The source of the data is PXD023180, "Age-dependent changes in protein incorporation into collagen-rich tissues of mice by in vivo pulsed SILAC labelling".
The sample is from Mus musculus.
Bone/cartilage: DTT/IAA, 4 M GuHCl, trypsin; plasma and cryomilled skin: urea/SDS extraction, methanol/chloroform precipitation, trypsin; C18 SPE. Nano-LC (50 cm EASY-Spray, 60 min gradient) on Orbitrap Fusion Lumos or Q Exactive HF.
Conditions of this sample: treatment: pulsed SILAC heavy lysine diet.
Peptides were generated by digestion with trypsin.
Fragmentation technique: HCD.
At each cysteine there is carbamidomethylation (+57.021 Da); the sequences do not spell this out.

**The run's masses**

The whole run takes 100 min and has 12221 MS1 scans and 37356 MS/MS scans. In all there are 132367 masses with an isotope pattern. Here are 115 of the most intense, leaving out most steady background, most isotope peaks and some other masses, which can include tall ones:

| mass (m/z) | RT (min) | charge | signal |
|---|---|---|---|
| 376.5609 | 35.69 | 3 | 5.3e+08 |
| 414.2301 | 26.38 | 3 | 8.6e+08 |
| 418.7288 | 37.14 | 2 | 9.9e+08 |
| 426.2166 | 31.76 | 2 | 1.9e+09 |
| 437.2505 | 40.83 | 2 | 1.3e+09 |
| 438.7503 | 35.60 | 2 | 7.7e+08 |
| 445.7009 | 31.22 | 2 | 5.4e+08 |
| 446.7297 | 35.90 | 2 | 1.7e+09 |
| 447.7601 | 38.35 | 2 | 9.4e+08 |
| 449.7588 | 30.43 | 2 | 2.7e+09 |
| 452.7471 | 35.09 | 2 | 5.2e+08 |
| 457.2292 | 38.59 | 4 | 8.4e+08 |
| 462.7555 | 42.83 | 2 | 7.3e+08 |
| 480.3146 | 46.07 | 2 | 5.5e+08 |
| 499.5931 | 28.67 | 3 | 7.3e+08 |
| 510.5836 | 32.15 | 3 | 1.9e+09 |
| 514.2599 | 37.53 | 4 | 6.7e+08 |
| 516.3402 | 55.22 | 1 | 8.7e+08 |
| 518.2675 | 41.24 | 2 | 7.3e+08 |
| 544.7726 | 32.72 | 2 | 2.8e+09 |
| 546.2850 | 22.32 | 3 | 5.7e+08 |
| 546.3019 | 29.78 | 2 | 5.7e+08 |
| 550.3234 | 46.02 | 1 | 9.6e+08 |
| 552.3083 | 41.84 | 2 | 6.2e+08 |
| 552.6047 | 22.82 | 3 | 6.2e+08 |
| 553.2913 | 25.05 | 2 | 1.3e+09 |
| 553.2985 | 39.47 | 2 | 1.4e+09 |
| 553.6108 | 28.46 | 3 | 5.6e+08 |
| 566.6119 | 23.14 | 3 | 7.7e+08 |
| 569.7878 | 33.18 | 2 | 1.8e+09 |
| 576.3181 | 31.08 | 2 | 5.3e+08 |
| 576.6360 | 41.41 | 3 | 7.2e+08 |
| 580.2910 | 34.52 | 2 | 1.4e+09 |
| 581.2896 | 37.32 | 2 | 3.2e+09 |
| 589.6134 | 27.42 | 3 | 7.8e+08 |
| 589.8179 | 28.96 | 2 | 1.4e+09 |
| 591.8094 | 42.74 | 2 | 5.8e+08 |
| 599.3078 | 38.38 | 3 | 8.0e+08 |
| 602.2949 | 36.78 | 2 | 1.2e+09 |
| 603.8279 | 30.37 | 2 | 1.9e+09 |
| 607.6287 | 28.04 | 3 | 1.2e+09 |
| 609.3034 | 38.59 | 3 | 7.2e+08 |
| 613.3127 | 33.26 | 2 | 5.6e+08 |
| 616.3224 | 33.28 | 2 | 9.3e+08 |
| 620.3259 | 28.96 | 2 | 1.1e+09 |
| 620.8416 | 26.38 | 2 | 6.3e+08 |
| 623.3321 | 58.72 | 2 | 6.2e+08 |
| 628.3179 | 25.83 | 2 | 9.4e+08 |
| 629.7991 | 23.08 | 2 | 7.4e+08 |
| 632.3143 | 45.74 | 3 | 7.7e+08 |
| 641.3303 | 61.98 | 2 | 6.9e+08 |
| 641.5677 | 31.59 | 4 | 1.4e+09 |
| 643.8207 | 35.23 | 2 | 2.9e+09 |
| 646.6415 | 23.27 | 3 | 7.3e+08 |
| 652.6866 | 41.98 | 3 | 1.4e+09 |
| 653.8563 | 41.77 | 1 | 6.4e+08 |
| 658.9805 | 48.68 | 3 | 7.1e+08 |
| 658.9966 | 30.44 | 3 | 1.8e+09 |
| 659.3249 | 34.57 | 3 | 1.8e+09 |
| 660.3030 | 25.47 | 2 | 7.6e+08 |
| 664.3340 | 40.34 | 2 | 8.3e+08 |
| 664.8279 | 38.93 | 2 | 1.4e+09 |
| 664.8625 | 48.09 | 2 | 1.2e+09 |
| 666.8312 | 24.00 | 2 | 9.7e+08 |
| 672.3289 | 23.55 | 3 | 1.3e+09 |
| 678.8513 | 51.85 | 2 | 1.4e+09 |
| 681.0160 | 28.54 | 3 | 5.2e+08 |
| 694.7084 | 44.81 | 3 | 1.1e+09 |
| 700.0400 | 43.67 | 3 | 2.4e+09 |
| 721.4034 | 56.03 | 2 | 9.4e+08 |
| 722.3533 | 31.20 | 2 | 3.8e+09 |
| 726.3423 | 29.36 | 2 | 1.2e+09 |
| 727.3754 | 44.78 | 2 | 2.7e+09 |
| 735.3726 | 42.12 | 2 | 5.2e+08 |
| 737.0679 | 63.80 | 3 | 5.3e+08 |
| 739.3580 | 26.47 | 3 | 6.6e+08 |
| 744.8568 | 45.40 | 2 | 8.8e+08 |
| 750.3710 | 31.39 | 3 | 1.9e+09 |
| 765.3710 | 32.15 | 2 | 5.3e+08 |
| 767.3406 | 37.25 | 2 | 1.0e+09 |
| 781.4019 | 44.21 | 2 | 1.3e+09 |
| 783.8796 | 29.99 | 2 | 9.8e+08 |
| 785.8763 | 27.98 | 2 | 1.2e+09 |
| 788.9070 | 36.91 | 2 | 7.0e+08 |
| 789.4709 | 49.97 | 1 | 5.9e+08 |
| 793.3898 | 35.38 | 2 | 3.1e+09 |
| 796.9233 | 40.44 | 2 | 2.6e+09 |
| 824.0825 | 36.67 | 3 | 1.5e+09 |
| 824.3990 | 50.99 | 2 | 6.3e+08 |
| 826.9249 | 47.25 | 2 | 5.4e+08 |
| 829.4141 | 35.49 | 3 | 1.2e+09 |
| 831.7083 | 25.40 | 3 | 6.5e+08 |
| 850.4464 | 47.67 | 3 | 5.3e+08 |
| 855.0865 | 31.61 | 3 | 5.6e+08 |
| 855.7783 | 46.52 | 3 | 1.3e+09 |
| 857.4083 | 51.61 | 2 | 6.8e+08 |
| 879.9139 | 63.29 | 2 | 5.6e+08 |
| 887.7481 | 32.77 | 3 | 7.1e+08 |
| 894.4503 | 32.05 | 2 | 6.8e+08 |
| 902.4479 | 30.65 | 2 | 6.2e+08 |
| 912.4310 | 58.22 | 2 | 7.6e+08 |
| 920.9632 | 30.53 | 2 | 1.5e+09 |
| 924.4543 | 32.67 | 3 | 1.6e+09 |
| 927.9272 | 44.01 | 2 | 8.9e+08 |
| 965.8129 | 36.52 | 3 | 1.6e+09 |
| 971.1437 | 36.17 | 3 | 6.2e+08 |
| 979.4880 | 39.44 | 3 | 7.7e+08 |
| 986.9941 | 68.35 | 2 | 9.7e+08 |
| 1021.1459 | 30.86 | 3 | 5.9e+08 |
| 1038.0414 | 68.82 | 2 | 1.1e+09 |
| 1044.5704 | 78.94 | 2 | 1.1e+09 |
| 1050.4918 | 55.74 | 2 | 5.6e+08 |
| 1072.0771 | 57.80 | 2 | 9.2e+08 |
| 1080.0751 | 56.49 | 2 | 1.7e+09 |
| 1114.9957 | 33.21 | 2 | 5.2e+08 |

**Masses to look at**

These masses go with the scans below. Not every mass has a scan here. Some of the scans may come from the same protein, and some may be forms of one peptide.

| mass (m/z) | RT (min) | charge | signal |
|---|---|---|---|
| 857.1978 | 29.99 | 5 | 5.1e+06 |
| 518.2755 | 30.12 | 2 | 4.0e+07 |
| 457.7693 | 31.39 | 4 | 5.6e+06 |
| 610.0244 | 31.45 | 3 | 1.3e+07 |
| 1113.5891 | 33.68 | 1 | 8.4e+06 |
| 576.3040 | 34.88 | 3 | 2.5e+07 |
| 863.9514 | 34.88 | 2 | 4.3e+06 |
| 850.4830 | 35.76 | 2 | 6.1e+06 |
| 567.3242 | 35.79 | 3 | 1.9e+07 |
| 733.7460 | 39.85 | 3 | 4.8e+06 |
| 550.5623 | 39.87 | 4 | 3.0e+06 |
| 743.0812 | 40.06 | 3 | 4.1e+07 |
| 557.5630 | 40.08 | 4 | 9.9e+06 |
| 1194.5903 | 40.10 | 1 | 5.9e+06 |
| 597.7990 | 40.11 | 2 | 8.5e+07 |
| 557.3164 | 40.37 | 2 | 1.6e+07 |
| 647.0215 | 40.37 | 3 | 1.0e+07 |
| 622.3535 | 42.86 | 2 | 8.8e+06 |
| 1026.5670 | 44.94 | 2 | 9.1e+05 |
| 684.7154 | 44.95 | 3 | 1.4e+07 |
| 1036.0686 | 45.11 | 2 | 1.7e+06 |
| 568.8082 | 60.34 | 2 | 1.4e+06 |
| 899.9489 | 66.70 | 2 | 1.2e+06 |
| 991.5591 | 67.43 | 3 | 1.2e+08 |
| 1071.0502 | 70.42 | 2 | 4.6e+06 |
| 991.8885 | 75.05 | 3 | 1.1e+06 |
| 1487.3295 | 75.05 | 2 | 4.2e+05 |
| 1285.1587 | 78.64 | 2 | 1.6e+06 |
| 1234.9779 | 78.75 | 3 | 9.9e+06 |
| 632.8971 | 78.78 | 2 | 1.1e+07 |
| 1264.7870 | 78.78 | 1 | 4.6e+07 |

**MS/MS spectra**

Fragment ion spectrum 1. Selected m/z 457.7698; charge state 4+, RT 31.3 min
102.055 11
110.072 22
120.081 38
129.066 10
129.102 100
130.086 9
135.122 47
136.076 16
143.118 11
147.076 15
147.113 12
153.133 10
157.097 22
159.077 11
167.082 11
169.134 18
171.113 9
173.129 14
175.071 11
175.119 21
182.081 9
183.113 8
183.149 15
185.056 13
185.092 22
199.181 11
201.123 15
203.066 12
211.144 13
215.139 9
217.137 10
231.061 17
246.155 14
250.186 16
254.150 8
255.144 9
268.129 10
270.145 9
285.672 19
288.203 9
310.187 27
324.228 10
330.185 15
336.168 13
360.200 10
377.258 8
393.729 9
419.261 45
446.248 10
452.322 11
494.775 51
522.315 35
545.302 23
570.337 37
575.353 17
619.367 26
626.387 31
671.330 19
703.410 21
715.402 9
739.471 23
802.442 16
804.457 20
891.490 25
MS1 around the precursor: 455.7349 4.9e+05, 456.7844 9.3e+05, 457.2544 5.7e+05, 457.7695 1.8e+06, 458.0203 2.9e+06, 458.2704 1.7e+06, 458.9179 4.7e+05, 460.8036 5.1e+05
Putative IDs: {"SSLKPILTPSTGAGVGSKK": 0.99}
Fragment ions:
  129.102 y1-H2O+
  494.775 y11++
  419.261 y4+
  626.387 b6+
  891.490 y10+
  545.302 y12++
  739.471 b7+
  703.410 y8+
  804.457 y9+
  575.353 y6+
  330.185 y11+++
  147.076 a2+
  147.113 y1+
  175.071 b2+
  452.322 LKPI internal
  446.248 y10++
  324.228 PIL internal
  130.086 y1-NH3+
  270.145 b3-H2O+
  393.729 y9-H2O++

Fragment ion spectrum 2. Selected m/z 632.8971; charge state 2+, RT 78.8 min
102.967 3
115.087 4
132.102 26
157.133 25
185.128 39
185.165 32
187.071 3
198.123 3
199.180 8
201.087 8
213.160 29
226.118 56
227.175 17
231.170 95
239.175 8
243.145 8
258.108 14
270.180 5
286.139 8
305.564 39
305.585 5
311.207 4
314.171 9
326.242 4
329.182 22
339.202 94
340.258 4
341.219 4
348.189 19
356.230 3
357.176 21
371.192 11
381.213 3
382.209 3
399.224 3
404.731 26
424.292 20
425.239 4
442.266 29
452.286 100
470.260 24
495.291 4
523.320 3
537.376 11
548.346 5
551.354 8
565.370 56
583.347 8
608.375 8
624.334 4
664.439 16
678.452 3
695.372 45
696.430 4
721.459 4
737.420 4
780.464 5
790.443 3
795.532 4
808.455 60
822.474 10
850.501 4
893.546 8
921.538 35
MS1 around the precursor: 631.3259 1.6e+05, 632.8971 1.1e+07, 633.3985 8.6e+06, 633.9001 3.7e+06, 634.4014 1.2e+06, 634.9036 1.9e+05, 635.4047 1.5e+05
Putative IDs: {"IAEGVPQLLIVL": 0.99}
Fragment ions:
  452.286 PQLL internal
  231.170 y2+
  339.202 PQL internal
  808.455 b8+
  565.370 PQLLI internal
  695.372 b7+
  185.128 b2+
  921.538 b9+
  442.266 a5+
  213.160 y2-H2O+
  132.102 y1+
  157.133 a2+
  470.260 b5+
  357.176 AEGV internal
  664.439 PQLLIV internal
  258.108 AEG internal
  371.192 b4+
  314.171 b3+
  286.139 EGV internal
  893.546 a9+
  780.464 a8+
  795.532 y7+
  326.242 y3-H2O+
  340.258 LLI internal
  790.443 b8-H2O+
  382.209 GVPQ internal

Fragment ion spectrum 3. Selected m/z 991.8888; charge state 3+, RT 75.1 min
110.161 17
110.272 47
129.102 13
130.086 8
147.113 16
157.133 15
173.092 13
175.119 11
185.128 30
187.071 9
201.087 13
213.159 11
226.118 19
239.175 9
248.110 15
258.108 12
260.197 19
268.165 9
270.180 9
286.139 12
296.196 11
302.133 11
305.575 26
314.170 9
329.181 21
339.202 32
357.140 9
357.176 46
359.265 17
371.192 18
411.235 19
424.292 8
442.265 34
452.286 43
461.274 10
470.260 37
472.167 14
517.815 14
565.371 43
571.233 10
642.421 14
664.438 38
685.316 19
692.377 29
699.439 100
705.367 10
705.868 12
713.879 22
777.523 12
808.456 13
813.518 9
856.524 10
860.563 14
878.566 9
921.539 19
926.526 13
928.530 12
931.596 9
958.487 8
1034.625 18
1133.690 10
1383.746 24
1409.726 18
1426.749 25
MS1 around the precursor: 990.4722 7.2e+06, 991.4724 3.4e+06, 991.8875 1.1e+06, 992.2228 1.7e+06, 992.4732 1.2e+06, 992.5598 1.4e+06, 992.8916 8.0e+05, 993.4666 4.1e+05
Compared with scan 2, this peptide measures about 1708.86 Da heavier. Recurring here: scan 2's b2+, b3+, b4+, b5+, b8+ and b9+.
Putative IDs: {"IAEGVPQLLIVLTAEPSGDDVR(cit)GPSVVLK": 0.90}
Fragment ions:
  699.439 y7+
  357.176 AEGV internal
  565.371 PQLLI internal
  452.286 PQLL internal
  664.438 PQLLIV internal
  470.260 b5+
  442.265 a5+
  339.202 PQL internal
  185.128 b2+
  1426.749 y14+
  713.879 y14++
  260.197 y2+
  411.235 VR(cit)GP internal
  921.539 b9+
  1034.625 b10+
  371.192 b4+
  1409.726 y14-NH3+
  359.265 y3+
  147.113 y1+
  157.133 a2+
  472.167 PSGDD internal
  642.421 y6+
  808.456 b8+
  129.102 y1-H2O+
  705.868 y14-NH3++ 13C
  258.108 AEG internal
  286.139 EGV internal
  302.133 TAE internal
  1133.690 b11+
  705.367 y14-NH3++
  856.524 y8+
  571.233 PSGDDV internal
  357.140 PSGD internal
  314.170 b3+
  130.086 y1-NH3+

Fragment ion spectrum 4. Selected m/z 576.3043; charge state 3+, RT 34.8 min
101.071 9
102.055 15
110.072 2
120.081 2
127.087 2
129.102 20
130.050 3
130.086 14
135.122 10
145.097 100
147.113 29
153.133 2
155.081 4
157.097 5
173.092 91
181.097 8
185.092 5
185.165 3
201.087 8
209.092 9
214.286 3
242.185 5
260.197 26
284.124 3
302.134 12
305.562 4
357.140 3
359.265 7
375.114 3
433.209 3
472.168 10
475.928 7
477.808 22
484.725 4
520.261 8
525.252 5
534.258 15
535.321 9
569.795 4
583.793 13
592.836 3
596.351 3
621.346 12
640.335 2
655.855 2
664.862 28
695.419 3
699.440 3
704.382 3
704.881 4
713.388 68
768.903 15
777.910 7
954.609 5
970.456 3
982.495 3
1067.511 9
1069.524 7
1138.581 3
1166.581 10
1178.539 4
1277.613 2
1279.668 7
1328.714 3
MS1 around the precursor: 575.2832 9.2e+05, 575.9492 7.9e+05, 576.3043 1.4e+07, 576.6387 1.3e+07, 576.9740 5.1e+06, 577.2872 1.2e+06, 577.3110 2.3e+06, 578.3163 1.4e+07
Compared with scan 3, this peptide measures about 1246.75 Da lighter. The peaks in common include scan 3's y1+, y2+, y3+ and y7+.
Putative IDs: {"TAEPSGDDVRGPSVVLK": 0.99}
Fragment ions:
  145.097 a2+
  173.092 b2+
  713.388 y14++
  147.113 y1+
  664.862 y13++
  260.197 y2+
  477.808 y9++
  129.102 y1-H2O+
  102.055 immonium E
  768.903 y15-H2O++
  130.086 y1-NH3+
  621.346 y12++
  302.134 b3+
  472.168 PSGDD internal
  535.321 y10++
  201.087 AE internal
  359.265 y3+
  475.928 y14+++
  777.910 y15++
  954.609 y9+
  185.092 PS internal
  242.185 y2-H2O+
  157.097 PS-CO internal
  155.081 b2-H2O+
  704.881 y14-NH3++
  704.382 y14-H2O++
  284.124 b3-H2O+
  699.440 y7+
  592.836 y11++
  1328.714 y13+
  357.140 PSGD internal
  375.114 SGDD internal
  655.855 y13-H2O++

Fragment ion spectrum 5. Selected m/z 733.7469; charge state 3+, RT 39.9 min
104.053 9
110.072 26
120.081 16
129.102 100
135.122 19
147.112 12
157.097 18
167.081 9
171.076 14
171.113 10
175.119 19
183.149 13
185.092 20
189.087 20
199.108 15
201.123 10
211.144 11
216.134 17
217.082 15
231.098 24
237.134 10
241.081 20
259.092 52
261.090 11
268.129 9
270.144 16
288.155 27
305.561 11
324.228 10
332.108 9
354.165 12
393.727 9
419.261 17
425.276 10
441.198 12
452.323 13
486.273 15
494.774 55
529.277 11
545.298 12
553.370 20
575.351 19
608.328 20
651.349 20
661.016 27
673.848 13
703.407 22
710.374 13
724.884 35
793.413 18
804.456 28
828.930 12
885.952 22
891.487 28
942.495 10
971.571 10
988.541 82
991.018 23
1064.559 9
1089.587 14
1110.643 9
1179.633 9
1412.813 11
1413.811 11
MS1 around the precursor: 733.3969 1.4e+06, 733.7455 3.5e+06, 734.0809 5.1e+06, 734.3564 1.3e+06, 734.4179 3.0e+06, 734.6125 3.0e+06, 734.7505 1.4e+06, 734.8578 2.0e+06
Against scan 1, this peptide measures about 371.17 Da heavier. Recurring here: that scan's y1+, y4+, y6+, y8+, y9+, y10+, y11++ and y12++. Shifted by that mass: that scan's b7+ to 1110.643 (b10+ here).
Putative IDs: {"EELSSLKPILTPSTGAGVGSKK": 0.90}
Fragment ions:
  129.102 y1-H2O+
  988.541 y11+
  494.774 y11++
  259.092 b2+
  891.487 y10+
  804.456 y9+
  288.155 LSS internal
  231.098 a2+
  703.407 y8+
  241.081 b2-H2O+
  575.351 y6+
  419.261 y4+
  270.144 LSS-H2O internal
  1089.587 y12+
  452.323 LKPI internal
  354.165 b3-H2O+
  545.298 y12++
  441.198 b4-H2O+
  147.112 y1+
  1413.811 y15+ 13C
  1412.813 y15+
  324.228 PIL internal
  425.276 PILT internal
  393.727 y9-H2O++
  1110.643 b10+

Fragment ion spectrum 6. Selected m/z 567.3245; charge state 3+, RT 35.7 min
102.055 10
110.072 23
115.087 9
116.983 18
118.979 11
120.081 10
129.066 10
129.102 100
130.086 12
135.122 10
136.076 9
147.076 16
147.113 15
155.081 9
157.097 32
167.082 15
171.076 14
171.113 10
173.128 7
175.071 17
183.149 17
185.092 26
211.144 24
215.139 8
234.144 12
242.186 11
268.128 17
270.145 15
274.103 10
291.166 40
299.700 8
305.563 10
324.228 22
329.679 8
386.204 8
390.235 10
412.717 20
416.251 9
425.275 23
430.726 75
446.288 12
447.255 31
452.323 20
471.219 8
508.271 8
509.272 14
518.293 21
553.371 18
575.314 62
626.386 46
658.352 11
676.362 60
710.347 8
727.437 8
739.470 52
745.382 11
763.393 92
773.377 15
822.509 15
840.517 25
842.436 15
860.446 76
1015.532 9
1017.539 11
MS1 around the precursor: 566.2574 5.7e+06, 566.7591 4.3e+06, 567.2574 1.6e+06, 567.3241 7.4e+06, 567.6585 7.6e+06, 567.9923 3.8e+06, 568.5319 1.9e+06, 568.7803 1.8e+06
Relative to scan 1, the neutral mass is about 128.10 Da lighter. The peaks in common include scan 1's b2+, b6+, b7+ and y1+. Moved by the same mass: scan 1's y4+ to 291.166 (y3+ here), y6+ to 447.255 (y5+ here), y8+ to 575.314 (y7+ here), y9+ to 676.362 (y8+ here), y10+ to 763.393 (y9+ here).
Putative IDs: {"SSLKPILTPSTGAGVGSK": 0.99}
Fragment ions:
  129.102 y1-H2O+
  763.393 y9+
  860.446 y10+
  430.726 y10++
  575.314 y7+
  676.362 y8+
  739.470 b7+
  626.386 b6+
  291.166 y3+
  157.097 GV internal
  447.255 y5+
  185.092 PS internal
  840.517 b8+
  211.144 PI internal
  425.275 PILT internal
  324.228 PIL internal
  518.293 y6+
  452.323 LKPI internal
  175.071 b2+
  183.149 PI-CO internal
  147.076 a2+
  270.145 b3-H2O+
  842.436 y10-H2O+
  147.113 y1+
  167.082 PS-H2O internal
  822.509 b8-H2O+
  234.144 y2+
  130.086 y1-NH3+
  242.186 LK internal
  658.352 y8-H2O+
  745.382 y9-H2O+
  129.066 GA internal
  390.235 y4+
  416.251 b4+
  329.679 y8-H2O++
  471.219 PSTGAG internal
  215.139 LT internal

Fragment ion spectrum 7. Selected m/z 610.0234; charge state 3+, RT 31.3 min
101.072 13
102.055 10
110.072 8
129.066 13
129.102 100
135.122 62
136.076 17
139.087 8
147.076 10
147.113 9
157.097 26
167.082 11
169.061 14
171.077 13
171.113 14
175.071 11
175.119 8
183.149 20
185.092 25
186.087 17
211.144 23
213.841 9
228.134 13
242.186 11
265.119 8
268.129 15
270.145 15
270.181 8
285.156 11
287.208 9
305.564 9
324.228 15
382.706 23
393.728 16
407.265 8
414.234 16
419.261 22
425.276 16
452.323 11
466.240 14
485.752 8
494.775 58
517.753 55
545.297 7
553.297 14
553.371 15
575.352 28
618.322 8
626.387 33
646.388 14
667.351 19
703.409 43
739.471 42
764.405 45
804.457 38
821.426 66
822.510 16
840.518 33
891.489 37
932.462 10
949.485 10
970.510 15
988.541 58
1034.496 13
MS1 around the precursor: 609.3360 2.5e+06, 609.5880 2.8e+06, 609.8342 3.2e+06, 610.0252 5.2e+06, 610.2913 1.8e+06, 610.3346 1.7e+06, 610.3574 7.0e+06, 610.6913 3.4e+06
Same neutral mass as scan 1, at another charge and at about the same time. Shared peaks include that scan's y1+, y4+, y6+, y8+, y9+, y10+, y11++ and y12++.
Putative IDs: {"SSLKPILTPSTGAGVGSKK": 0.99}
Fragment ions:
  129.102 y1-H2O+
  494.775 y11++
  988.541 y11+
  703.409 y8+
  739.471 b7+
  804.457 y9+
  891.489 y10+
  840.518 b8+
  626.387 b6+
  575.352 y6+
  419.261 y4+
  186.087 GAG internal
  393.728 y9-H2O++
  425.276 PILT internal
  822.510 b8-H2O+
  324.228 PIL internal
  270.145 b3-H2O+
  646.388 y7+
  228.134 AGV internal
  175.071 b2+
  285.156 GAGV internal
  452.323 LKPI internal
  147.076 a2+
  147.113 y1+
  545.297 y12++

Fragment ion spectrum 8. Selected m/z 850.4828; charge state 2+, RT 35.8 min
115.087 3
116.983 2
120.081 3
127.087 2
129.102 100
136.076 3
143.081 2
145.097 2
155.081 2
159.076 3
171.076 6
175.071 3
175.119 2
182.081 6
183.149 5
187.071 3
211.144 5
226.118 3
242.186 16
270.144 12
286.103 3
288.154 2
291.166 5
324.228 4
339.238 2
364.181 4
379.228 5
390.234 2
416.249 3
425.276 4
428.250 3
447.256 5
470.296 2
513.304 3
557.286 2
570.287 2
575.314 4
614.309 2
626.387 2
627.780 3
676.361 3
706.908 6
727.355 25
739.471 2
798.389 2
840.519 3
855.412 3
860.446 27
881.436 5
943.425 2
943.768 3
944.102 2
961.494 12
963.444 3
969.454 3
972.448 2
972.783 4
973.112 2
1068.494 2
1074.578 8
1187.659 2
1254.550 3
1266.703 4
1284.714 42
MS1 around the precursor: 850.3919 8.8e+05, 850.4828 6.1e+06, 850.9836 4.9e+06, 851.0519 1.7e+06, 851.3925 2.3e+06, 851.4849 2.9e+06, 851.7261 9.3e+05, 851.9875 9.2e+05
Same neutral mass as scan 6, at another charge and at about the same time. The peaks in common include that scan's b7+, b8+, y3+, y4+, y5+, y7+, y8+ and y10+.
Putative IDs: {"SSLKPILTPSTGAGVGSK": 0.99}
Fragment ions:
  129.102 y1-H2O+
  1284.714 y14+
  860.446 y10+
  961.494 y11+
  270.144 b3-H2O+
  1074.578 y12+
  706.908 y15++
  291.166 y3+
  447.256 y5+
  575.314 y7+
  324.228 PIL internal
  1266.703 y14-H2O+
  425.276 PILT internal
  676.361 y8+
  513.304 b5+
  416.249 b4+
  840.519 b8+
  175.071 b2+
  1187.659 y13+
  288.154 b3+
  739.471 b7+
  390.234 y4+
  626.387 b6+
  339.238 LKP internal

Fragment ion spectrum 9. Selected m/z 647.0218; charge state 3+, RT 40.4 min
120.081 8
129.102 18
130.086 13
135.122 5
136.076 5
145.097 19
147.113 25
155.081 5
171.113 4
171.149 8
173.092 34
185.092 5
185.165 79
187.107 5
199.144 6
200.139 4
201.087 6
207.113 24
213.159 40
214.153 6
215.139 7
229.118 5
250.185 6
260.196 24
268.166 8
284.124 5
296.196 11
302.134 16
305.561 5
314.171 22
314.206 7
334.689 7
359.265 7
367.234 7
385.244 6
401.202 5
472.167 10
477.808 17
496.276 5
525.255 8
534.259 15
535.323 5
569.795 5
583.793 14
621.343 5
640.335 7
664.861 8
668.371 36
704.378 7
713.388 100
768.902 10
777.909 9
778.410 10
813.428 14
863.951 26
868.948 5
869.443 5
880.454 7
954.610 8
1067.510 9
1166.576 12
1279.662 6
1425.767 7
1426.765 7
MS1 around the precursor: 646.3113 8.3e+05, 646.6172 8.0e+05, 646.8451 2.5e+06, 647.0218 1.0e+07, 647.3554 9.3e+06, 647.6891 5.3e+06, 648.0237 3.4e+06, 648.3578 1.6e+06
Relative to scan 4, this peptide measures about 212.15 Da heavier. The peaks in common include that scan's y3+, y9+, y9++, y10++, y12++, y13++, y14++ and y15++. Shifted by that mass: that scan's b2+ to 385.244 (b4+ here).
Putative IDs: {"VLTAEPSGDDVRGPSVVLK": 0.99}
Fragment ions:
  713.388 y14++
  185.165 a2+
  213.159 b2+
  173.092 TA internal
  863.951 y17++
  147.113 y1+
  260.196 y2+
  145.097 TA-CO internal
  129.102 y1-H2O+
  477.808 y9++
  302.134 TAE internal
  813.428 y16++
  130.086 y1-NH3+
  296.196 b3-H2O+
  472.167 PSGDD internal
  778.410 y15++ 13C
  768.902 y15-H2O++
  777.909 y15++
  954.610 y9+
  171.149 VV-CO internal
  664.861 y13++
  367.234 b4-H2O+
  314.206 b3+
  215.139 LT internal
  1426.765 y14+ 13C
  704.378 y14-H2O++
  1425.767 y14+
  359.265 y3+
  199.144 VV internal
  385.244 b4+
  201.087 AE internal
  621.343 y12++
  155.081 GP internal
  284.124 TAE-H2O internal
  535.323 y10++
  185.092 PS internal
  496.276 b5-H2O+
  187.107 SV internal

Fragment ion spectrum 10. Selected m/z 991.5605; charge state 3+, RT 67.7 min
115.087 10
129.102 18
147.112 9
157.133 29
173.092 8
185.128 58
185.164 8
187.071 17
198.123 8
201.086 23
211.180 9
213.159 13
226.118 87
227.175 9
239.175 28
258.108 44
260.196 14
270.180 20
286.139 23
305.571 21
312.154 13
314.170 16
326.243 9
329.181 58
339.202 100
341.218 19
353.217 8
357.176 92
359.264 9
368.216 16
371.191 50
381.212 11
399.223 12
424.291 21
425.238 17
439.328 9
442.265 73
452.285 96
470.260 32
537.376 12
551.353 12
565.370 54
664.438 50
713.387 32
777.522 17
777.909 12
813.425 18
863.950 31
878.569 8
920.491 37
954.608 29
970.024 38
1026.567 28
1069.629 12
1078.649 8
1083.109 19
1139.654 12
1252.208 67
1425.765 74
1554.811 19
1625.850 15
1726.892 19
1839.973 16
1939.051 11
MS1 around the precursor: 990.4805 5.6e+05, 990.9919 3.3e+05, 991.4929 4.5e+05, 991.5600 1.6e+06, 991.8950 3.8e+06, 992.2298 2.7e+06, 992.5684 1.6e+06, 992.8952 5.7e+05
Relative to scan 3, this peptide measures about 0.98 Da lighter. The peaks in common include scan 3's b2+, b3+, b4+, b5+, y1+, y2+ and y3+. Moved by the same mass, divided by the ion's charge: scan 3's y14+ to 1425.765, y14++ to 713.387.
Putative IDs: {"IAEGVPQLLIVLTAEPSGDDVRGPSVVLK": 0.99}
Fragment ions:
  339.202 PQL internal
  452.285 PQLL internal
  357.176 AEGV internal
  226.118 PQ internal
  1425.765 y14+
  442.265 a5+
  1252.208 y24++
  185.128 b2+
  565.370 PQLLI internal
  664.438 PQLLIV internal
  371.191 b4+
  258.108 AEG internal
  970.024 y19++
  920.491 y18++
  470.260 b5+
  713.387 y14++
  863.950 y17++
  157.133 a2+
  954.608 y9+
  1026.567 y20++
  286.139 EGV internal
  201.086 AE internal
  1083.109 y21++
  1726.892 y17+
  341.218 y7-H2O++
  1554.811 y15+
  129.102 y1-H2O+
  813.425 y16++
  187.071 EG internal
  314.170 b3+
  1839.973 y18+
  1625.850 y16+
  260.196 y2+
  213.159 IV internal
  1139.654 y22++
  1069.629 y10+
  777.909 y15++
  1939.051 y19+
  147.112 y1+
  326.243 LIV internal
  359.264 y3+
  227.175 LL internal
  439.328 LLIV internal
  173.092 TA internal
  198.123 PQ-CO internal
  185.164 IV-CO internal

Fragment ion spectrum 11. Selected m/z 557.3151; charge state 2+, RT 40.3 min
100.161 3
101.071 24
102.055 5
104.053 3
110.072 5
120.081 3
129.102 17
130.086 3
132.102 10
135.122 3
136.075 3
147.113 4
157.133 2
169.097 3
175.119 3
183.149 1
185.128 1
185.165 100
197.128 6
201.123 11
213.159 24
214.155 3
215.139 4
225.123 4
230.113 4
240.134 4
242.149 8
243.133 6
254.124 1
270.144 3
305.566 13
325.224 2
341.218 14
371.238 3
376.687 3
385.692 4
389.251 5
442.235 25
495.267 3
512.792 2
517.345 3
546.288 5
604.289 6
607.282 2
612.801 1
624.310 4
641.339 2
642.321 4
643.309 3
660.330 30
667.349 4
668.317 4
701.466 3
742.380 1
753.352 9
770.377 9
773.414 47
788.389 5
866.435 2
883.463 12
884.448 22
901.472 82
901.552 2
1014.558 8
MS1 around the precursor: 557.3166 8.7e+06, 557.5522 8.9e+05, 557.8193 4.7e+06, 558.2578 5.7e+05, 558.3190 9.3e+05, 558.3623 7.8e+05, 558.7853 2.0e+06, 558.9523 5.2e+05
Putative IDs: {"VIQLNREEL": 0.99}
Fragment ions:
  185.165 a2+
  901.472 y7+
  773.414 y6+
  660.330 y5+
  442.235 y7-H2O++
  213.159 b2+
  101.071 immonium Q
  884.448 y7-NH3+
  341.218 b3+
  883.463 y7-H2O+
  132.102 y1+
  242.149 IQ internal
  1014.558 y8+
  243.133 y2-H2O+
  102.055 immonium E
  546.288 y4+
  642.321 y5-H2O+
  643.309 y5-NH3+
  214.155 IQ-CO internal

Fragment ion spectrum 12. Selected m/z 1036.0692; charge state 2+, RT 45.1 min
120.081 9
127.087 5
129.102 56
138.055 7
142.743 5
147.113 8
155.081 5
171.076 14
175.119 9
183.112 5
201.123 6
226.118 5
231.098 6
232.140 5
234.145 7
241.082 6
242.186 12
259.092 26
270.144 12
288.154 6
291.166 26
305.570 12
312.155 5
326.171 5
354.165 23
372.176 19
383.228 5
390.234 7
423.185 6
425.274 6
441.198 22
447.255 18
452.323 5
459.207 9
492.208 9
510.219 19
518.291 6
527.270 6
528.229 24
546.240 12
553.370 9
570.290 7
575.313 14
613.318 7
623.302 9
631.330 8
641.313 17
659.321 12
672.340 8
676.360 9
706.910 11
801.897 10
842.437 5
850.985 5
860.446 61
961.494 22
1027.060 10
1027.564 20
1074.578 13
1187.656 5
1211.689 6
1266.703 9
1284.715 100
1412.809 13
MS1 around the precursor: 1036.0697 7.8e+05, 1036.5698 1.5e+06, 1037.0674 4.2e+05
Compared with scan 5, the neutral mass is about 128.10 Da lighter. Shared peaks include that scan's b2+ and y1+. Moved by the same mass: that scan's y4+ to 291.166 (y3+ here), y6+ to 447.255 (y5+ here), y8+ to 575.313 (y7+ here), y9+ to 676.360 (y8+ here), y11+ to 860.446 (y10+ here).
Putative IDs: {"EELSSLKPILTPSTGAGVGSK": 0.99}
Fragment ions:
  1284.715 y14+
  860.446 y10+
  129.102 y1-H2O+
  291.166 y3+
  259.092 b2+
  528.229 b5-H2O+
  354.165 b3-H2O+
  441.198 b4-H2O+
  961.494 y11+
  1027.564 prec-H2O++ 13C
  372.176 b3+
  447.255 y5+
  641.313 b6-H2O+
  575.313 y7+
  1074.578 y12+
  1412.809 y15+
  270.144 LSS-H2O internal
  546.240 b5+
  659.321 b6+
  242.186 LK internal
  706.910 y15++
  1027.060 prec-H2O++
  459.207 b4+
  676.360 y8+
  1266.703 y14-H2O+
  147.113 y1+
  631.330 a6+
  390.234 y4+
  234.145 y2+
  201.123 LS internal
  1211.689 b11+
  231.098 a2+
  241.082 b2-H2O+
  518.291 y6+
  288.154 LSS internal
  425.274 PILT internal
  183.112 LS-H2O internal
  842.437 y10-H2O+
  452.323 LKPI internal
  1187.656 y13+

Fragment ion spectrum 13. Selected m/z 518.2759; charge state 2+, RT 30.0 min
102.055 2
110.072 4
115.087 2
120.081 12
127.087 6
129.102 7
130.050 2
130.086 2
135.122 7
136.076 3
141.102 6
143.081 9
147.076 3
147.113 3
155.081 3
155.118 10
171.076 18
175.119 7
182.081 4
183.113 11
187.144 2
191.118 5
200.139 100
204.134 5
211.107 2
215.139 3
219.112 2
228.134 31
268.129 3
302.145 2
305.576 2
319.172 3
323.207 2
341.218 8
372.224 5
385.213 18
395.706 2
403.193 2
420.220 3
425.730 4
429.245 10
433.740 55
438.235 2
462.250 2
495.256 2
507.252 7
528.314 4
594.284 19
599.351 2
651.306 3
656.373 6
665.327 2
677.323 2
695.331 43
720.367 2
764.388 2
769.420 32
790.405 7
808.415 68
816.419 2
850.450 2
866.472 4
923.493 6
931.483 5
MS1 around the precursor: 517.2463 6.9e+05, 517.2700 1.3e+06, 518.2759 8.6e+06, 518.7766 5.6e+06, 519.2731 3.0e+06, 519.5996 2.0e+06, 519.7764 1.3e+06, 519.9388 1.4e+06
Putative IDs: {"NILTSSTGSR": 0.99}
Fragment ions:
  200.139 a2+
  808.415 y8+
  695.331 y7+
  228.134 b2+
  594.284 y6+
  341.218 b3+
  175.119 y1+
  507.252 y5+
  790.405 y8-H2O+
  215.139 LT internal
  420.220 y4+
  319.172 y3+
  677.323 y7-H2O+
  323.207 b3-H2O+
  211.107 b2-NH3+
  302.145 y3-NH3+
  187.144 LT-CO internal
  403.193 y4-NH3+
  395.706 y8-H2O++

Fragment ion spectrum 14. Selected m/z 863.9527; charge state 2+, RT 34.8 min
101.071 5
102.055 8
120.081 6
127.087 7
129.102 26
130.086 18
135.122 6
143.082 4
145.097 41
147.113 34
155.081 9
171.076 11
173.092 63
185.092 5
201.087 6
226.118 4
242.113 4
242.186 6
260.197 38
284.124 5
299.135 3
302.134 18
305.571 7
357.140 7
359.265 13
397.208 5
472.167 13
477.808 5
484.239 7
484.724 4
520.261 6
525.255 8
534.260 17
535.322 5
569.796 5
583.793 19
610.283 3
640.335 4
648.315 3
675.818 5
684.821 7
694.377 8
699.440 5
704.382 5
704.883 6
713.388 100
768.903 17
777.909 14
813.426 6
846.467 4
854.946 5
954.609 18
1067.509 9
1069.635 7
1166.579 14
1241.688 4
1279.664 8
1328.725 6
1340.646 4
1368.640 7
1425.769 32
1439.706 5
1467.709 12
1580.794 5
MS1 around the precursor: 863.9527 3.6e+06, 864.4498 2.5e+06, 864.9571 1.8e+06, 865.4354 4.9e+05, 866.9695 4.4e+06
The same neutral mass as scan 4, in a different charge state and at about the same time. The peaks in common include scan 4's y3+, y7+, y9+, y9++, y10++, y13+, y14++ and y15++.
Putative IDs: {"TAEPSGDDVRGPSVVLK": 0.99}
Fragment ions:
  713.388 y14++
  173.092 b2+
  145.097 a2+
  260.197 y2+
  147.113 y1+
  1425.769 y14+
  129.102 y1-H2O+
  302.134 b3+
  954.609 y9+
  130.086 y1-NH3+
  768.903 y15-H2O++
  777.909 y15++
  359.265 y3+
  472.167 PSGDD internal
  1467.709 b15+
  155.081 b2-H2O+
  102.055 immonium E
  357.140 PSGD internal
  1368.640 b14+
  684.821 b14++
  1069.635 y10+
  704.883 y14-H2O++ 13C
  242.186 y2-H2O+
  1328.725 y13+
  813.426 y16++
  201.087 AE internal
  1580.794 b16+
  1439.706 a15+
  284.124 b3-H2O+
  185.092 PS internal
  535.322 y10++
  477.808 y9++
  675.818 b14-H2O++
  699.440 y7+
  854.946 prec-H2O++
  704.382 y14-H2O++
  242.113 PSG internal
  1241.688 y12+
  1340.646 a14+

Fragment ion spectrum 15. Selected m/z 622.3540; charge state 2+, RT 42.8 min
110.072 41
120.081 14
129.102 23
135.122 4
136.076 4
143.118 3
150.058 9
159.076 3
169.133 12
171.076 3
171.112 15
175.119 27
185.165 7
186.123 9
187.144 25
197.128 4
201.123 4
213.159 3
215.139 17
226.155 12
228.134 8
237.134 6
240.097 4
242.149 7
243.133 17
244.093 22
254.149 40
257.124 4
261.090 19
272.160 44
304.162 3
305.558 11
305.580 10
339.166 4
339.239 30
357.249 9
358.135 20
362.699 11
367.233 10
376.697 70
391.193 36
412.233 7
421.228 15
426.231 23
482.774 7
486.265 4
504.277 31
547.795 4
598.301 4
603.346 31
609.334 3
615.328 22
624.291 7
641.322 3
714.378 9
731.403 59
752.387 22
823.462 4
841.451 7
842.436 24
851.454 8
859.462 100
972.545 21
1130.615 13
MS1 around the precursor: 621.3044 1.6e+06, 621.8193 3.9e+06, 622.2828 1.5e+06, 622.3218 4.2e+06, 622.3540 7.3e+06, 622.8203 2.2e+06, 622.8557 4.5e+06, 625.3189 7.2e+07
Putative IDs: {"LGTIQQVISER": 0.99}
Fragment ions:
  859.462 y7+
  731.403 y6+
  272.160 b3+
  254.149 b3-H2O+
  391.193 y3+
  504.277 y4+
  603.346 y5+
  175.119 y1+
  187.144 TI-CO internal
  842.436 y7-NH3+
  972.545 y8+
  215.139 TI internal
  421.228 y7-H2O++
  171.112 b2+
  1130.615 y10+
  367.233 b4-H2O+
  714.378 y6-NH3+
  228.134 QV internal
  242.149 IQ internal
  841.451 y7-H2O+
  185.165 VI-CO internal
  257.124 QQ internal
  486.265 y4-H2O+
  201.123 IS internal
  197.128 TI-H2O internal
  213.159 VI internal
  304.162 y2+
  159.076 GT internal
  143.118 a2+

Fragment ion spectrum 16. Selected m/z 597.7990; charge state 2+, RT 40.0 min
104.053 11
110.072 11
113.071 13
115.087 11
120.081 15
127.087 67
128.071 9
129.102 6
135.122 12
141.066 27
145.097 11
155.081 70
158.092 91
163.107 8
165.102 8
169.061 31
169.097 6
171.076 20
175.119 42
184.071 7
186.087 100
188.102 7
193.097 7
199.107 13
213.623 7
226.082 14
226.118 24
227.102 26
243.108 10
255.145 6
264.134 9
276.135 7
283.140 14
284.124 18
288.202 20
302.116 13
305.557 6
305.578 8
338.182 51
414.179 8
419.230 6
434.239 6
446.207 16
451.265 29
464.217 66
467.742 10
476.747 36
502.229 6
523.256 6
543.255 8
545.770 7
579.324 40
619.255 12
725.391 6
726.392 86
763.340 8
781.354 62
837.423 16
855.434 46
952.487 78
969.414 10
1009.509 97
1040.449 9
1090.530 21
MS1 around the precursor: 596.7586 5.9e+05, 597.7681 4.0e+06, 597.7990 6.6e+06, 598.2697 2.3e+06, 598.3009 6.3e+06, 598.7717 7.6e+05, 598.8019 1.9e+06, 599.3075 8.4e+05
Putative IDs: {"NAGPEFQYIR": 0.99}
Fragment ions:
  186.087 b2+
  1009.509 y8+
  158.092 a2+
  726.392 y5+
  952.487 y7+
  155.081 GP internal
  127.087 GP-CO internal
  855.434 y6+
  175.119 y1+
  579.324 y4+
  476.747 y7++
  169.061 b2-NH3+
  451.265 y3+
  227.102 PE internal
  226.118 AGP internal
  288.202 y2+
  284.124 GPE internal
  837.423 y6-H2O+
  120.081 immonium F
  226.082 b3-NH3+
  199.107 PE-CO internal
  243.108 b3+
  467.742 y7-H2O++
  276.135 FQ internal
  434.239 y3-NH3+
  502.229 PEFQ internal

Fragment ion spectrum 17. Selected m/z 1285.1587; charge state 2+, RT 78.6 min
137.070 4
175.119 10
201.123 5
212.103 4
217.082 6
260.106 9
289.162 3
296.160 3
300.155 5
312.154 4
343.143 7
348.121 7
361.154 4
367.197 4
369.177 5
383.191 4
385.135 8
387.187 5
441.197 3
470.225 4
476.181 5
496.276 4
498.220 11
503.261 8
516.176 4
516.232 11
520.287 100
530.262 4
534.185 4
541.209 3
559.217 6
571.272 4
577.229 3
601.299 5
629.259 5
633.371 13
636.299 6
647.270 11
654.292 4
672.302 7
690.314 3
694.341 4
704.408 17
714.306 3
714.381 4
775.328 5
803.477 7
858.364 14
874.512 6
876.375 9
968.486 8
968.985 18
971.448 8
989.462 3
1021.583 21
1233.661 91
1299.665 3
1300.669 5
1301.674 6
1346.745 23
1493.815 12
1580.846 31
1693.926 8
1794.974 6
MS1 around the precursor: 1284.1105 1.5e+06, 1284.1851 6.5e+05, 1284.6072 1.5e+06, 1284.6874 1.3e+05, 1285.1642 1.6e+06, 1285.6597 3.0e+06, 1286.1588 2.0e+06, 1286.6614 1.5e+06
Putative IDs: {"ADISEMQTISFIPDFAVAIPTFR": 0.99}
Fragment ions:
  520.287 y4+
  1233.661 y11+
  1580.846 y14+
  1346.745 y12+
  1021.583 y9+
  704.408 y6+
  858.364 b8-H2O+
  633.371 y5+
  1493.815 y13+
  647.270 b6+
  498.220 b5-H2O+
  516.232 b5+
  175.119 y1+
  876.375 b8+
  260.106 MQ internal
  503.261 y4-NH3+
  1693.926 y15+
  971.448 b9-H2O+
  803.477 y7+
  348.121 SEM internal
  343.143 MQT-H2O internal
  874.512 y8+
  217.082 SE internal
  1794.974 y16+
  775.328 b7+
  601.299 PDFAVA internal
  387.187 b4+
  300.155 b3+
  476.181 SEMQ internal
  629.259 b6-H2O+
  201.123 IS internal
  369.177 b4-H2O+
  361.154 MQT internal
  530.262 PDFAV internal
  989.462 b9+

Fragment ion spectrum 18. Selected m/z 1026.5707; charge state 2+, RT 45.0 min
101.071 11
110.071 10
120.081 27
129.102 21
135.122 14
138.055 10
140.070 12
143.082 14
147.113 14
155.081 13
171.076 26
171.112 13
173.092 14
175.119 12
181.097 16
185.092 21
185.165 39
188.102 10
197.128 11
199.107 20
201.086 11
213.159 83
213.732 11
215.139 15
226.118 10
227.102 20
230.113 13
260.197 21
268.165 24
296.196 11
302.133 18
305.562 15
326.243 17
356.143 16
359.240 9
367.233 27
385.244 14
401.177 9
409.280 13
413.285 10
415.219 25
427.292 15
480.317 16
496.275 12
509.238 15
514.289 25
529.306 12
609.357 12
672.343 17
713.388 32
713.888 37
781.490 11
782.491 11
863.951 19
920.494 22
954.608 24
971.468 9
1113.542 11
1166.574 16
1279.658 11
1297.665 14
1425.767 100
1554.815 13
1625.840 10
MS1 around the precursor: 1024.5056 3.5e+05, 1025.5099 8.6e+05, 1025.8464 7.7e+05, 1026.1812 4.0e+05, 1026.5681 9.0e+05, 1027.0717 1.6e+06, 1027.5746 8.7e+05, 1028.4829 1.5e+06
Compared with scan 9, this peptide measures about 113.08 Da heavier. Recurring here: that scan's y1+, y2+, y9+, y14+, y14++ and y17++. Shifted by that mass: that scan's b2+ to 326.243 (b3+ here), b3+ to 427.292 (b4+ here).
Putative IDs: {"IVLTAEPSGDDVRGPSVVLK": 0.90}
Fragment ions:
  1425.767 y14+
  213.159 b2+
  185.165 a2+
  713.888 y14++ 13C
  713.388 y14++
  415.219 LTAE internal
  954.608 y9+
  920.494 y18++
  129.102 y1-H2O+
  260.197 y2+
  863.951 y17++
  302.133 TAE internal
  326.243 b3+
  480.317 b5-H2O+
  427.292 b4+
  147.113 y1+
  385.244 VLTA internal
  409.280 b4-H2O+
  1554.815 y15+
  609.357 b6-H2O+
  1625.840 y16+

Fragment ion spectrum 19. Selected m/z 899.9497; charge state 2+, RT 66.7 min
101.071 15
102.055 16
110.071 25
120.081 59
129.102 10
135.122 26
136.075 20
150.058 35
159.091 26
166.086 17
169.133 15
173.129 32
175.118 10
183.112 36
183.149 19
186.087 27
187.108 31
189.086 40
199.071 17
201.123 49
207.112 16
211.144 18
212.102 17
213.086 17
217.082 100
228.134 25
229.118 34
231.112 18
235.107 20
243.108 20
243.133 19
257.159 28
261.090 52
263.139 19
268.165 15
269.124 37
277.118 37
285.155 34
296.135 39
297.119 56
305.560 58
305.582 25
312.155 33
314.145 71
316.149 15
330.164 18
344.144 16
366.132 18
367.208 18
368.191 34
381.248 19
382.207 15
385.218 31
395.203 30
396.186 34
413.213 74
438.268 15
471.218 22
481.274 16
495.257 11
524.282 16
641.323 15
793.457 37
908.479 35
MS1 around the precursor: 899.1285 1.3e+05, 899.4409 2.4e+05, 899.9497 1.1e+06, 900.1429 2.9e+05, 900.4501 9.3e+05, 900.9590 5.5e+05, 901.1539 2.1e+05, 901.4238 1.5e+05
Putative IDs: {"QGGAVPIGIGIGNADISEM": 0.80}
Fragment ions:
  413.213 b5+
  314.145 b4+
  297.119 b4-NH3+
  261.090 y2-H2O+
  296.135 b4-H2O+
  793.457 b9+
  150.058 y1+
  285.155 IGN internal
  396.186 b5-NH3+
  312.155 ISE-H2O internal
  385.218 a5+
  395.203 b5-H2O+
  186.087 b2+
  228.134 GAV internal
  243.108 b3+
  381.248 AVPI internal
  366.132 y3+
  330.164 ISE internal
  102.055 immonium E
  101.071 a1+
  268.165 AVP internal
  438.268 PIGIG internal
  316.149 DIS internal

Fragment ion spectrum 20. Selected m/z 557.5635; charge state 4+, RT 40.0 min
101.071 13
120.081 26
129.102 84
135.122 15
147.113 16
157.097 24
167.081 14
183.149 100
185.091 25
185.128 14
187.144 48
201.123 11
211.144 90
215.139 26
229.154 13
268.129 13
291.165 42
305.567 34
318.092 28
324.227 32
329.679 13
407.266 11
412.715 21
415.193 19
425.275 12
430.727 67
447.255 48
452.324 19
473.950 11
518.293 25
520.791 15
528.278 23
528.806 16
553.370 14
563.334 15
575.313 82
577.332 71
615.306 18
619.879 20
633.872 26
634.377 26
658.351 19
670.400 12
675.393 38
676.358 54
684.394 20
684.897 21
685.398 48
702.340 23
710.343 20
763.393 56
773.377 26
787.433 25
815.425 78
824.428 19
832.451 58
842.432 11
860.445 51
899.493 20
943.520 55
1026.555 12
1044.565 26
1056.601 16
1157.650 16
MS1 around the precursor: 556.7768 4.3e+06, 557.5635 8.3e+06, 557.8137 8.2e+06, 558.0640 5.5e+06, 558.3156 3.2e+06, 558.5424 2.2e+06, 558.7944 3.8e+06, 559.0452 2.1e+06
Against scan 12, the neutral mass is about 156.10 Da heavier. Recurring here: that scan's y1+, y3+, y5+, y6+, y7+, y8+ and y10+. Moved by the same mass: scan 12's b2+ to 415.193 (b3+ here), b3+ to 528.278 (b4+ here), b4+ to 615.306 (b5+ here), b5+ to 702.340 (b6+ here), b6+ to 815.425 (b7+ here).
Putative IDs: {"REELSSLKPILTPSTGAGVGSK": 0.99}
Fragment ions:
  183.149 PI-CO internal
  211.144 PI internal
  129.102 y1-H2O+
  575.313 y7+
  815.425 b7+
  577.332 b10++
  430.727 y10++
  763.393 y9+
  943.520 b8+
  676.358 y8+
  860.445 y10+
  187.144 LT-CO internal
  447.255 y5+
  291.165 y3+
  675.393 b12-H2O++
  324.227 PIL internal
  634.377 b11++ 13C
  215.139 LT internal
  633.872 b11++
  787.433 a7+
  518.293 y6+
  185.091 PS internal
  157.097 GV internal
  528.278 b4+
  702.340 b6+
  684.897 b12++ 13C
  684.394 b12++
  415.193 b3+
  658.351 y8-H2O+
  452.324 LKPI internal
  615.306 b5+
  147.113 y1+
  520.791 b9++
  167.081 PS-H2O internal
  329.679 y8-H2O++
  425.275 PILT internal
  201.123 LS internal
  842.432 y10-H2O+

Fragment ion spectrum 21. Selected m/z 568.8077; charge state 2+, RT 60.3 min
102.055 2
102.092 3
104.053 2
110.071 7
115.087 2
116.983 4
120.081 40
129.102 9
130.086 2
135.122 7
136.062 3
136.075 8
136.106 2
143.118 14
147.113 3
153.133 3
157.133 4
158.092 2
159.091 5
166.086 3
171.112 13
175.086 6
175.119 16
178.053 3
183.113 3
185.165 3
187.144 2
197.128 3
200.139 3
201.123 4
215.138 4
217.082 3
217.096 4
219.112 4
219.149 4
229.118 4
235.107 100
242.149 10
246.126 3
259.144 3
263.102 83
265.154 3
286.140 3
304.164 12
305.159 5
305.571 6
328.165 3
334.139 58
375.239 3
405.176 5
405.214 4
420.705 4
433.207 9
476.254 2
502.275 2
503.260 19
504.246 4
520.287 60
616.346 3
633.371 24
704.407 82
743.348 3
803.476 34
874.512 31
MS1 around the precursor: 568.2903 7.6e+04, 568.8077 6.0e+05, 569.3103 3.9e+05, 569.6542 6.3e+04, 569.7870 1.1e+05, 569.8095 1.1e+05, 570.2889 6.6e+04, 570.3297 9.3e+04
Compared with scan 17, the neutral mass is about 1432.70 Da lighter. The peaks in common include scan 17's y1+, y4+, y5+, y6+, y7+ and y8+.
Putative IDs: {"DFAVAIPTFR": 0.99}
Fragment ions:
  235.107 a2+
  263.102 b2+
  704.407 y6+
  520.287 y4+
  334.139 b3+
  120.081 immonium F
  803.476 y7+
  874.512 y8+
  633.371 y5+
  503.260 y4-NH3+
  175.119 y1+
  143.118 AV-CO internal
  171.112 AV internal
  242.149 AVA internal
  433.207 b4+
  305.159 y2-NH3+
  219.112 FA internal
  504.246 b5+
  405.214 a4+
  616.346 y5-NH3+
  158.092 y1-NH3+
  502.275 y4-H2O+

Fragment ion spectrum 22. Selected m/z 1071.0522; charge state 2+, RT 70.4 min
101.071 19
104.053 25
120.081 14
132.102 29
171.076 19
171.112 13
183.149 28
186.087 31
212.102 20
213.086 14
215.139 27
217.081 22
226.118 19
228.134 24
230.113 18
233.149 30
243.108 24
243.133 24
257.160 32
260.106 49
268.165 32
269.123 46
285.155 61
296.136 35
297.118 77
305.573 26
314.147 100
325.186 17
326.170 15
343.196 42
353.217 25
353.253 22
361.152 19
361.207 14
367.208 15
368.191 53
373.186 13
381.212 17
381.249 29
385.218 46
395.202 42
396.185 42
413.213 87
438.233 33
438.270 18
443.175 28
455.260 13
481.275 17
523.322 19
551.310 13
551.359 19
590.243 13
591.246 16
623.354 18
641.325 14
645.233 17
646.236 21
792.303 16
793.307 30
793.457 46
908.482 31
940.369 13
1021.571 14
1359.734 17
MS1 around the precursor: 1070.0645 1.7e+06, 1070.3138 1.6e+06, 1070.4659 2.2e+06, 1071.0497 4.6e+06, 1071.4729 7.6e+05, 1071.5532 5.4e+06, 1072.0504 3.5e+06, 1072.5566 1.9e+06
Putative IDs: {"QGGAVPIGIGIGNADISEMQTI": 0.90}
Fragment ions:
  314.147 b4+
  413.213 b5+
  297.118 b4-NH3+
  285.155 IGN internal
  385.218 a5+
  793.457 b9+
  343.196 y3-H2O+
  396.185 b5-NH3+
  395.202 b5-H2O+
  296.136 b4-H2O+
  268.165 AVP internal
  186.087 b2+
  233.149 y2+
  381.249 AVPI internal
  132.102 y1+
  215.139 y2-H2O+
  104.053 immonium M
  228.134 GAV internal
  243.108 b3+
  101.071 a1+
  361.152 MQT internal
  623.354 b7+
  438.270 PIGIG internal
  325.186 GAVP internal
  361.207 y3+

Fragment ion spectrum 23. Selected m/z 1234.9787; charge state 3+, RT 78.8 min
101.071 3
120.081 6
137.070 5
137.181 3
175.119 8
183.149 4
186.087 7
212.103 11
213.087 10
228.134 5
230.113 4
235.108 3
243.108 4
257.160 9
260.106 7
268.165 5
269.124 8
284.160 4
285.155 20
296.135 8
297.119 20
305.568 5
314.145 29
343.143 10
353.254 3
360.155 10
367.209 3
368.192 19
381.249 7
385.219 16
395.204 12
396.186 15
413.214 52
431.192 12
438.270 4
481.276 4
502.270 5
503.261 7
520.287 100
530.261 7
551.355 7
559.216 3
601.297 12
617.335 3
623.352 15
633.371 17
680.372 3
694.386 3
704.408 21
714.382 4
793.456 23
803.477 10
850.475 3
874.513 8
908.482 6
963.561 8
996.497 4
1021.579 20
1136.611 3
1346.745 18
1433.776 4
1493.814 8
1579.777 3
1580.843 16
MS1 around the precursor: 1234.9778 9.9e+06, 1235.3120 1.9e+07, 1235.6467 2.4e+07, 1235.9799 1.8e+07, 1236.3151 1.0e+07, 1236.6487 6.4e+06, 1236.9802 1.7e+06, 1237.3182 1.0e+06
Compared with scan 17, this peptide measures about 1133.61 Da heavier. The peaks in common include scan 17's y5+, y6+, y7+, y8+, y9+, y12+, y13+ and y14+. Shifted by that mass: scan 17's b3+ to 1433.776 (b16+ here).
Putative IDs: {"QGGAVPIGIGIGNADISEMQTISFIPDFAVAIPTFR": 0.99}
Fragment ions:
  520.287 y4+
  413.214 b5+
  314.145 b4+
  793.456 b9+
  704.408 y6+
  1021.579 y9+
  297.119 b4-NH3+
  285.155 IGN internal
  1346.745 y12+
  633.371 y5+
  1580.843 y14+
  385.219 a5+
  623.352 b7+
  396.186 b5-NH3+
  601.297 PDFAVA internal
  431.192 PDFA internal
  395.204 b5-H2O+
  212.103 QT-H2O internal
  360.155 PDF internal
  213.087 PD internal
  803.477 y7+
  874.513 y8+
  963.561 b11+
  175.119 y1+
  296.135 b4-H2O+
  1493.814 y13+
  260.106 MQ internal
  503.261 y4-NH3+
  530.261 PDFAV internal
  186.087 b2+
  381.249 AVPI internal
  551.355 PIGIGI internal
  120.081 immonium F
  228.134 GAV internal
  268.165 AVP internal
  243.108 b3+
  1433.776 b16+
  230.113 QT internal
  438.270 PIGIG internal
  850.475 b10+
  235.108 SF internal
  680.372 b8+
  1136.611 y10+
  617.335 y11++
  101.071 a1+

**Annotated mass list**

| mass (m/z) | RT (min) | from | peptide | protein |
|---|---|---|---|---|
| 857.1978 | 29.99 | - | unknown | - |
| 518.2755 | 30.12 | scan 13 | NILTSSTGSR | Col6a3 |
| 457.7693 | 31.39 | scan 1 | SSLKPILTPSTGAGVGSKK | Col6a3 |
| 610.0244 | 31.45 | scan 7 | SSLKPILTPSTGAGVGSKK | Col6a3 |
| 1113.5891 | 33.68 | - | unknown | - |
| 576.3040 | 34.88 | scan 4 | TAEPSGDDVRGPSVVLK | Col6a3 |
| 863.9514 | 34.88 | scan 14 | TAEPSGDDVRGPSVVLK | Col6a3 |
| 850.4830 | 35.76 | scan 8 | SSLKPILTPSTGAGVGSK | Col6a3 |
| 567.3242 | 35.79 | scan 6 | SSLKPILTPSTGAGVGSK | Col6a3 |
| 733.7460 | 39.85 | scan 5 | EELSSLKPILTPSTGAGVGSKK | Col6a3 |
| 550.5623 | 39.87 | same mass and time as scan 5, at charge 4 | EELSSLKPILTPSTGAGVGSKK | Col6a3 |
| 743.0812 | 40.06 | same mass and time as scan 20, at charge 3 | REELSSLKPILTPSTGAGVGSK | Col6a3 |
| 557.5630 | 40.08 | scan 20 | REELSSLKPILTPSTGAGVGSK | Col6a3 |
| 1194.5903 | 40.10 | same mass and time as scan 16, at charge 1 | NAGPEFQYIR | Col6a3 |
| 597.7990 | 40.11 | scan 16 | NAGPEFQYIR | Col6a3 |
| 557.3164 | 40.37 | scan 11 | VIQLNREEL | Col6a3 |
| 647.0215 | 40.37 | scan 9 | VLTAEPSGDDVRGPSVVLK | Col6a3 |
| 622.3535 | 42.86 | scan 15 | LGTIQQVISER | Col6a3 |
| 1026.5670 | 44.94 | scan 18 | IVLTAEPSGDDVRGPSVVLK | Col6a3 |
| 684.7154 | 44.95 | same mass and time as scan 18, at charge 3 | IVLTAEPSGDDVRGPSVVLK | Col6a3 |
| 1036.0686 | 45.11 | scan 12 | EELSSLKPILTPSTGAGVGSK | Col6a3 |
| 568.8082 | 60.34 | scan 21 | DFAVAIPTFR | Col6a3 |
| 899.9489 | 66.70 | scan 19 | QGGAVPIGIGIGNADISEM (uncertain) | Col6a3, if the peptide is right |
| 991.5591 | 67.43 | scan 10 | IAEGVPQLLIVLTAEPSGDDVRGPSVVLK | Col6a3 |
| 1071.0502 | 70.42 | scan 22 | QGGAVPIGIGIGNADISEMQTI | Col6a3 |
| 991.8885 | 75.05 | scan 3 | IAEGVPQLLIVLTAEPSGDDVR(cit)GPSVVLK | Col6a3 |
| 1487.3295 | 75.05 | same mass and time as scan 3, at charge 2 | IAEGVPQLLIVLTAEPSGDDVR(cit)GPSVVLK | Col6a3 |
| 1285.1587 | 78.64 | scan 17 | ADISEMQTISFIPDFAVAIPTFR | Col6a3 |
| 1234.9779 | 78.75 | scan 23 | QGGAVPIGIGIGNADISEMQTISFIPDFAVAIPTFR | Col6a3 |
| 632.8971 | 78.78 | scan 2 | IAEGVPQLLIVL | Col6a3 |
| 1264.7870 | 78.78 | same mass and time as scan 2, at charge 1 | IAEGVPQLLIVL | Col6a3 |

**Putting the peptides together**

- Scans 1, 2, 3, 4, 5, 6, 7, 8, 9, 10, 11, 12, 13, 14, 15, 16, 17, 18, 20, 21, 22 and 23: 18 peptides of Collagen alpha-3(VI) chain (Col6a3, E9PWQ3). These scans cover residues 1115-1189, 1191-1229 and 1240-1249 of its 3284 residues. Scan 19 may belong here too.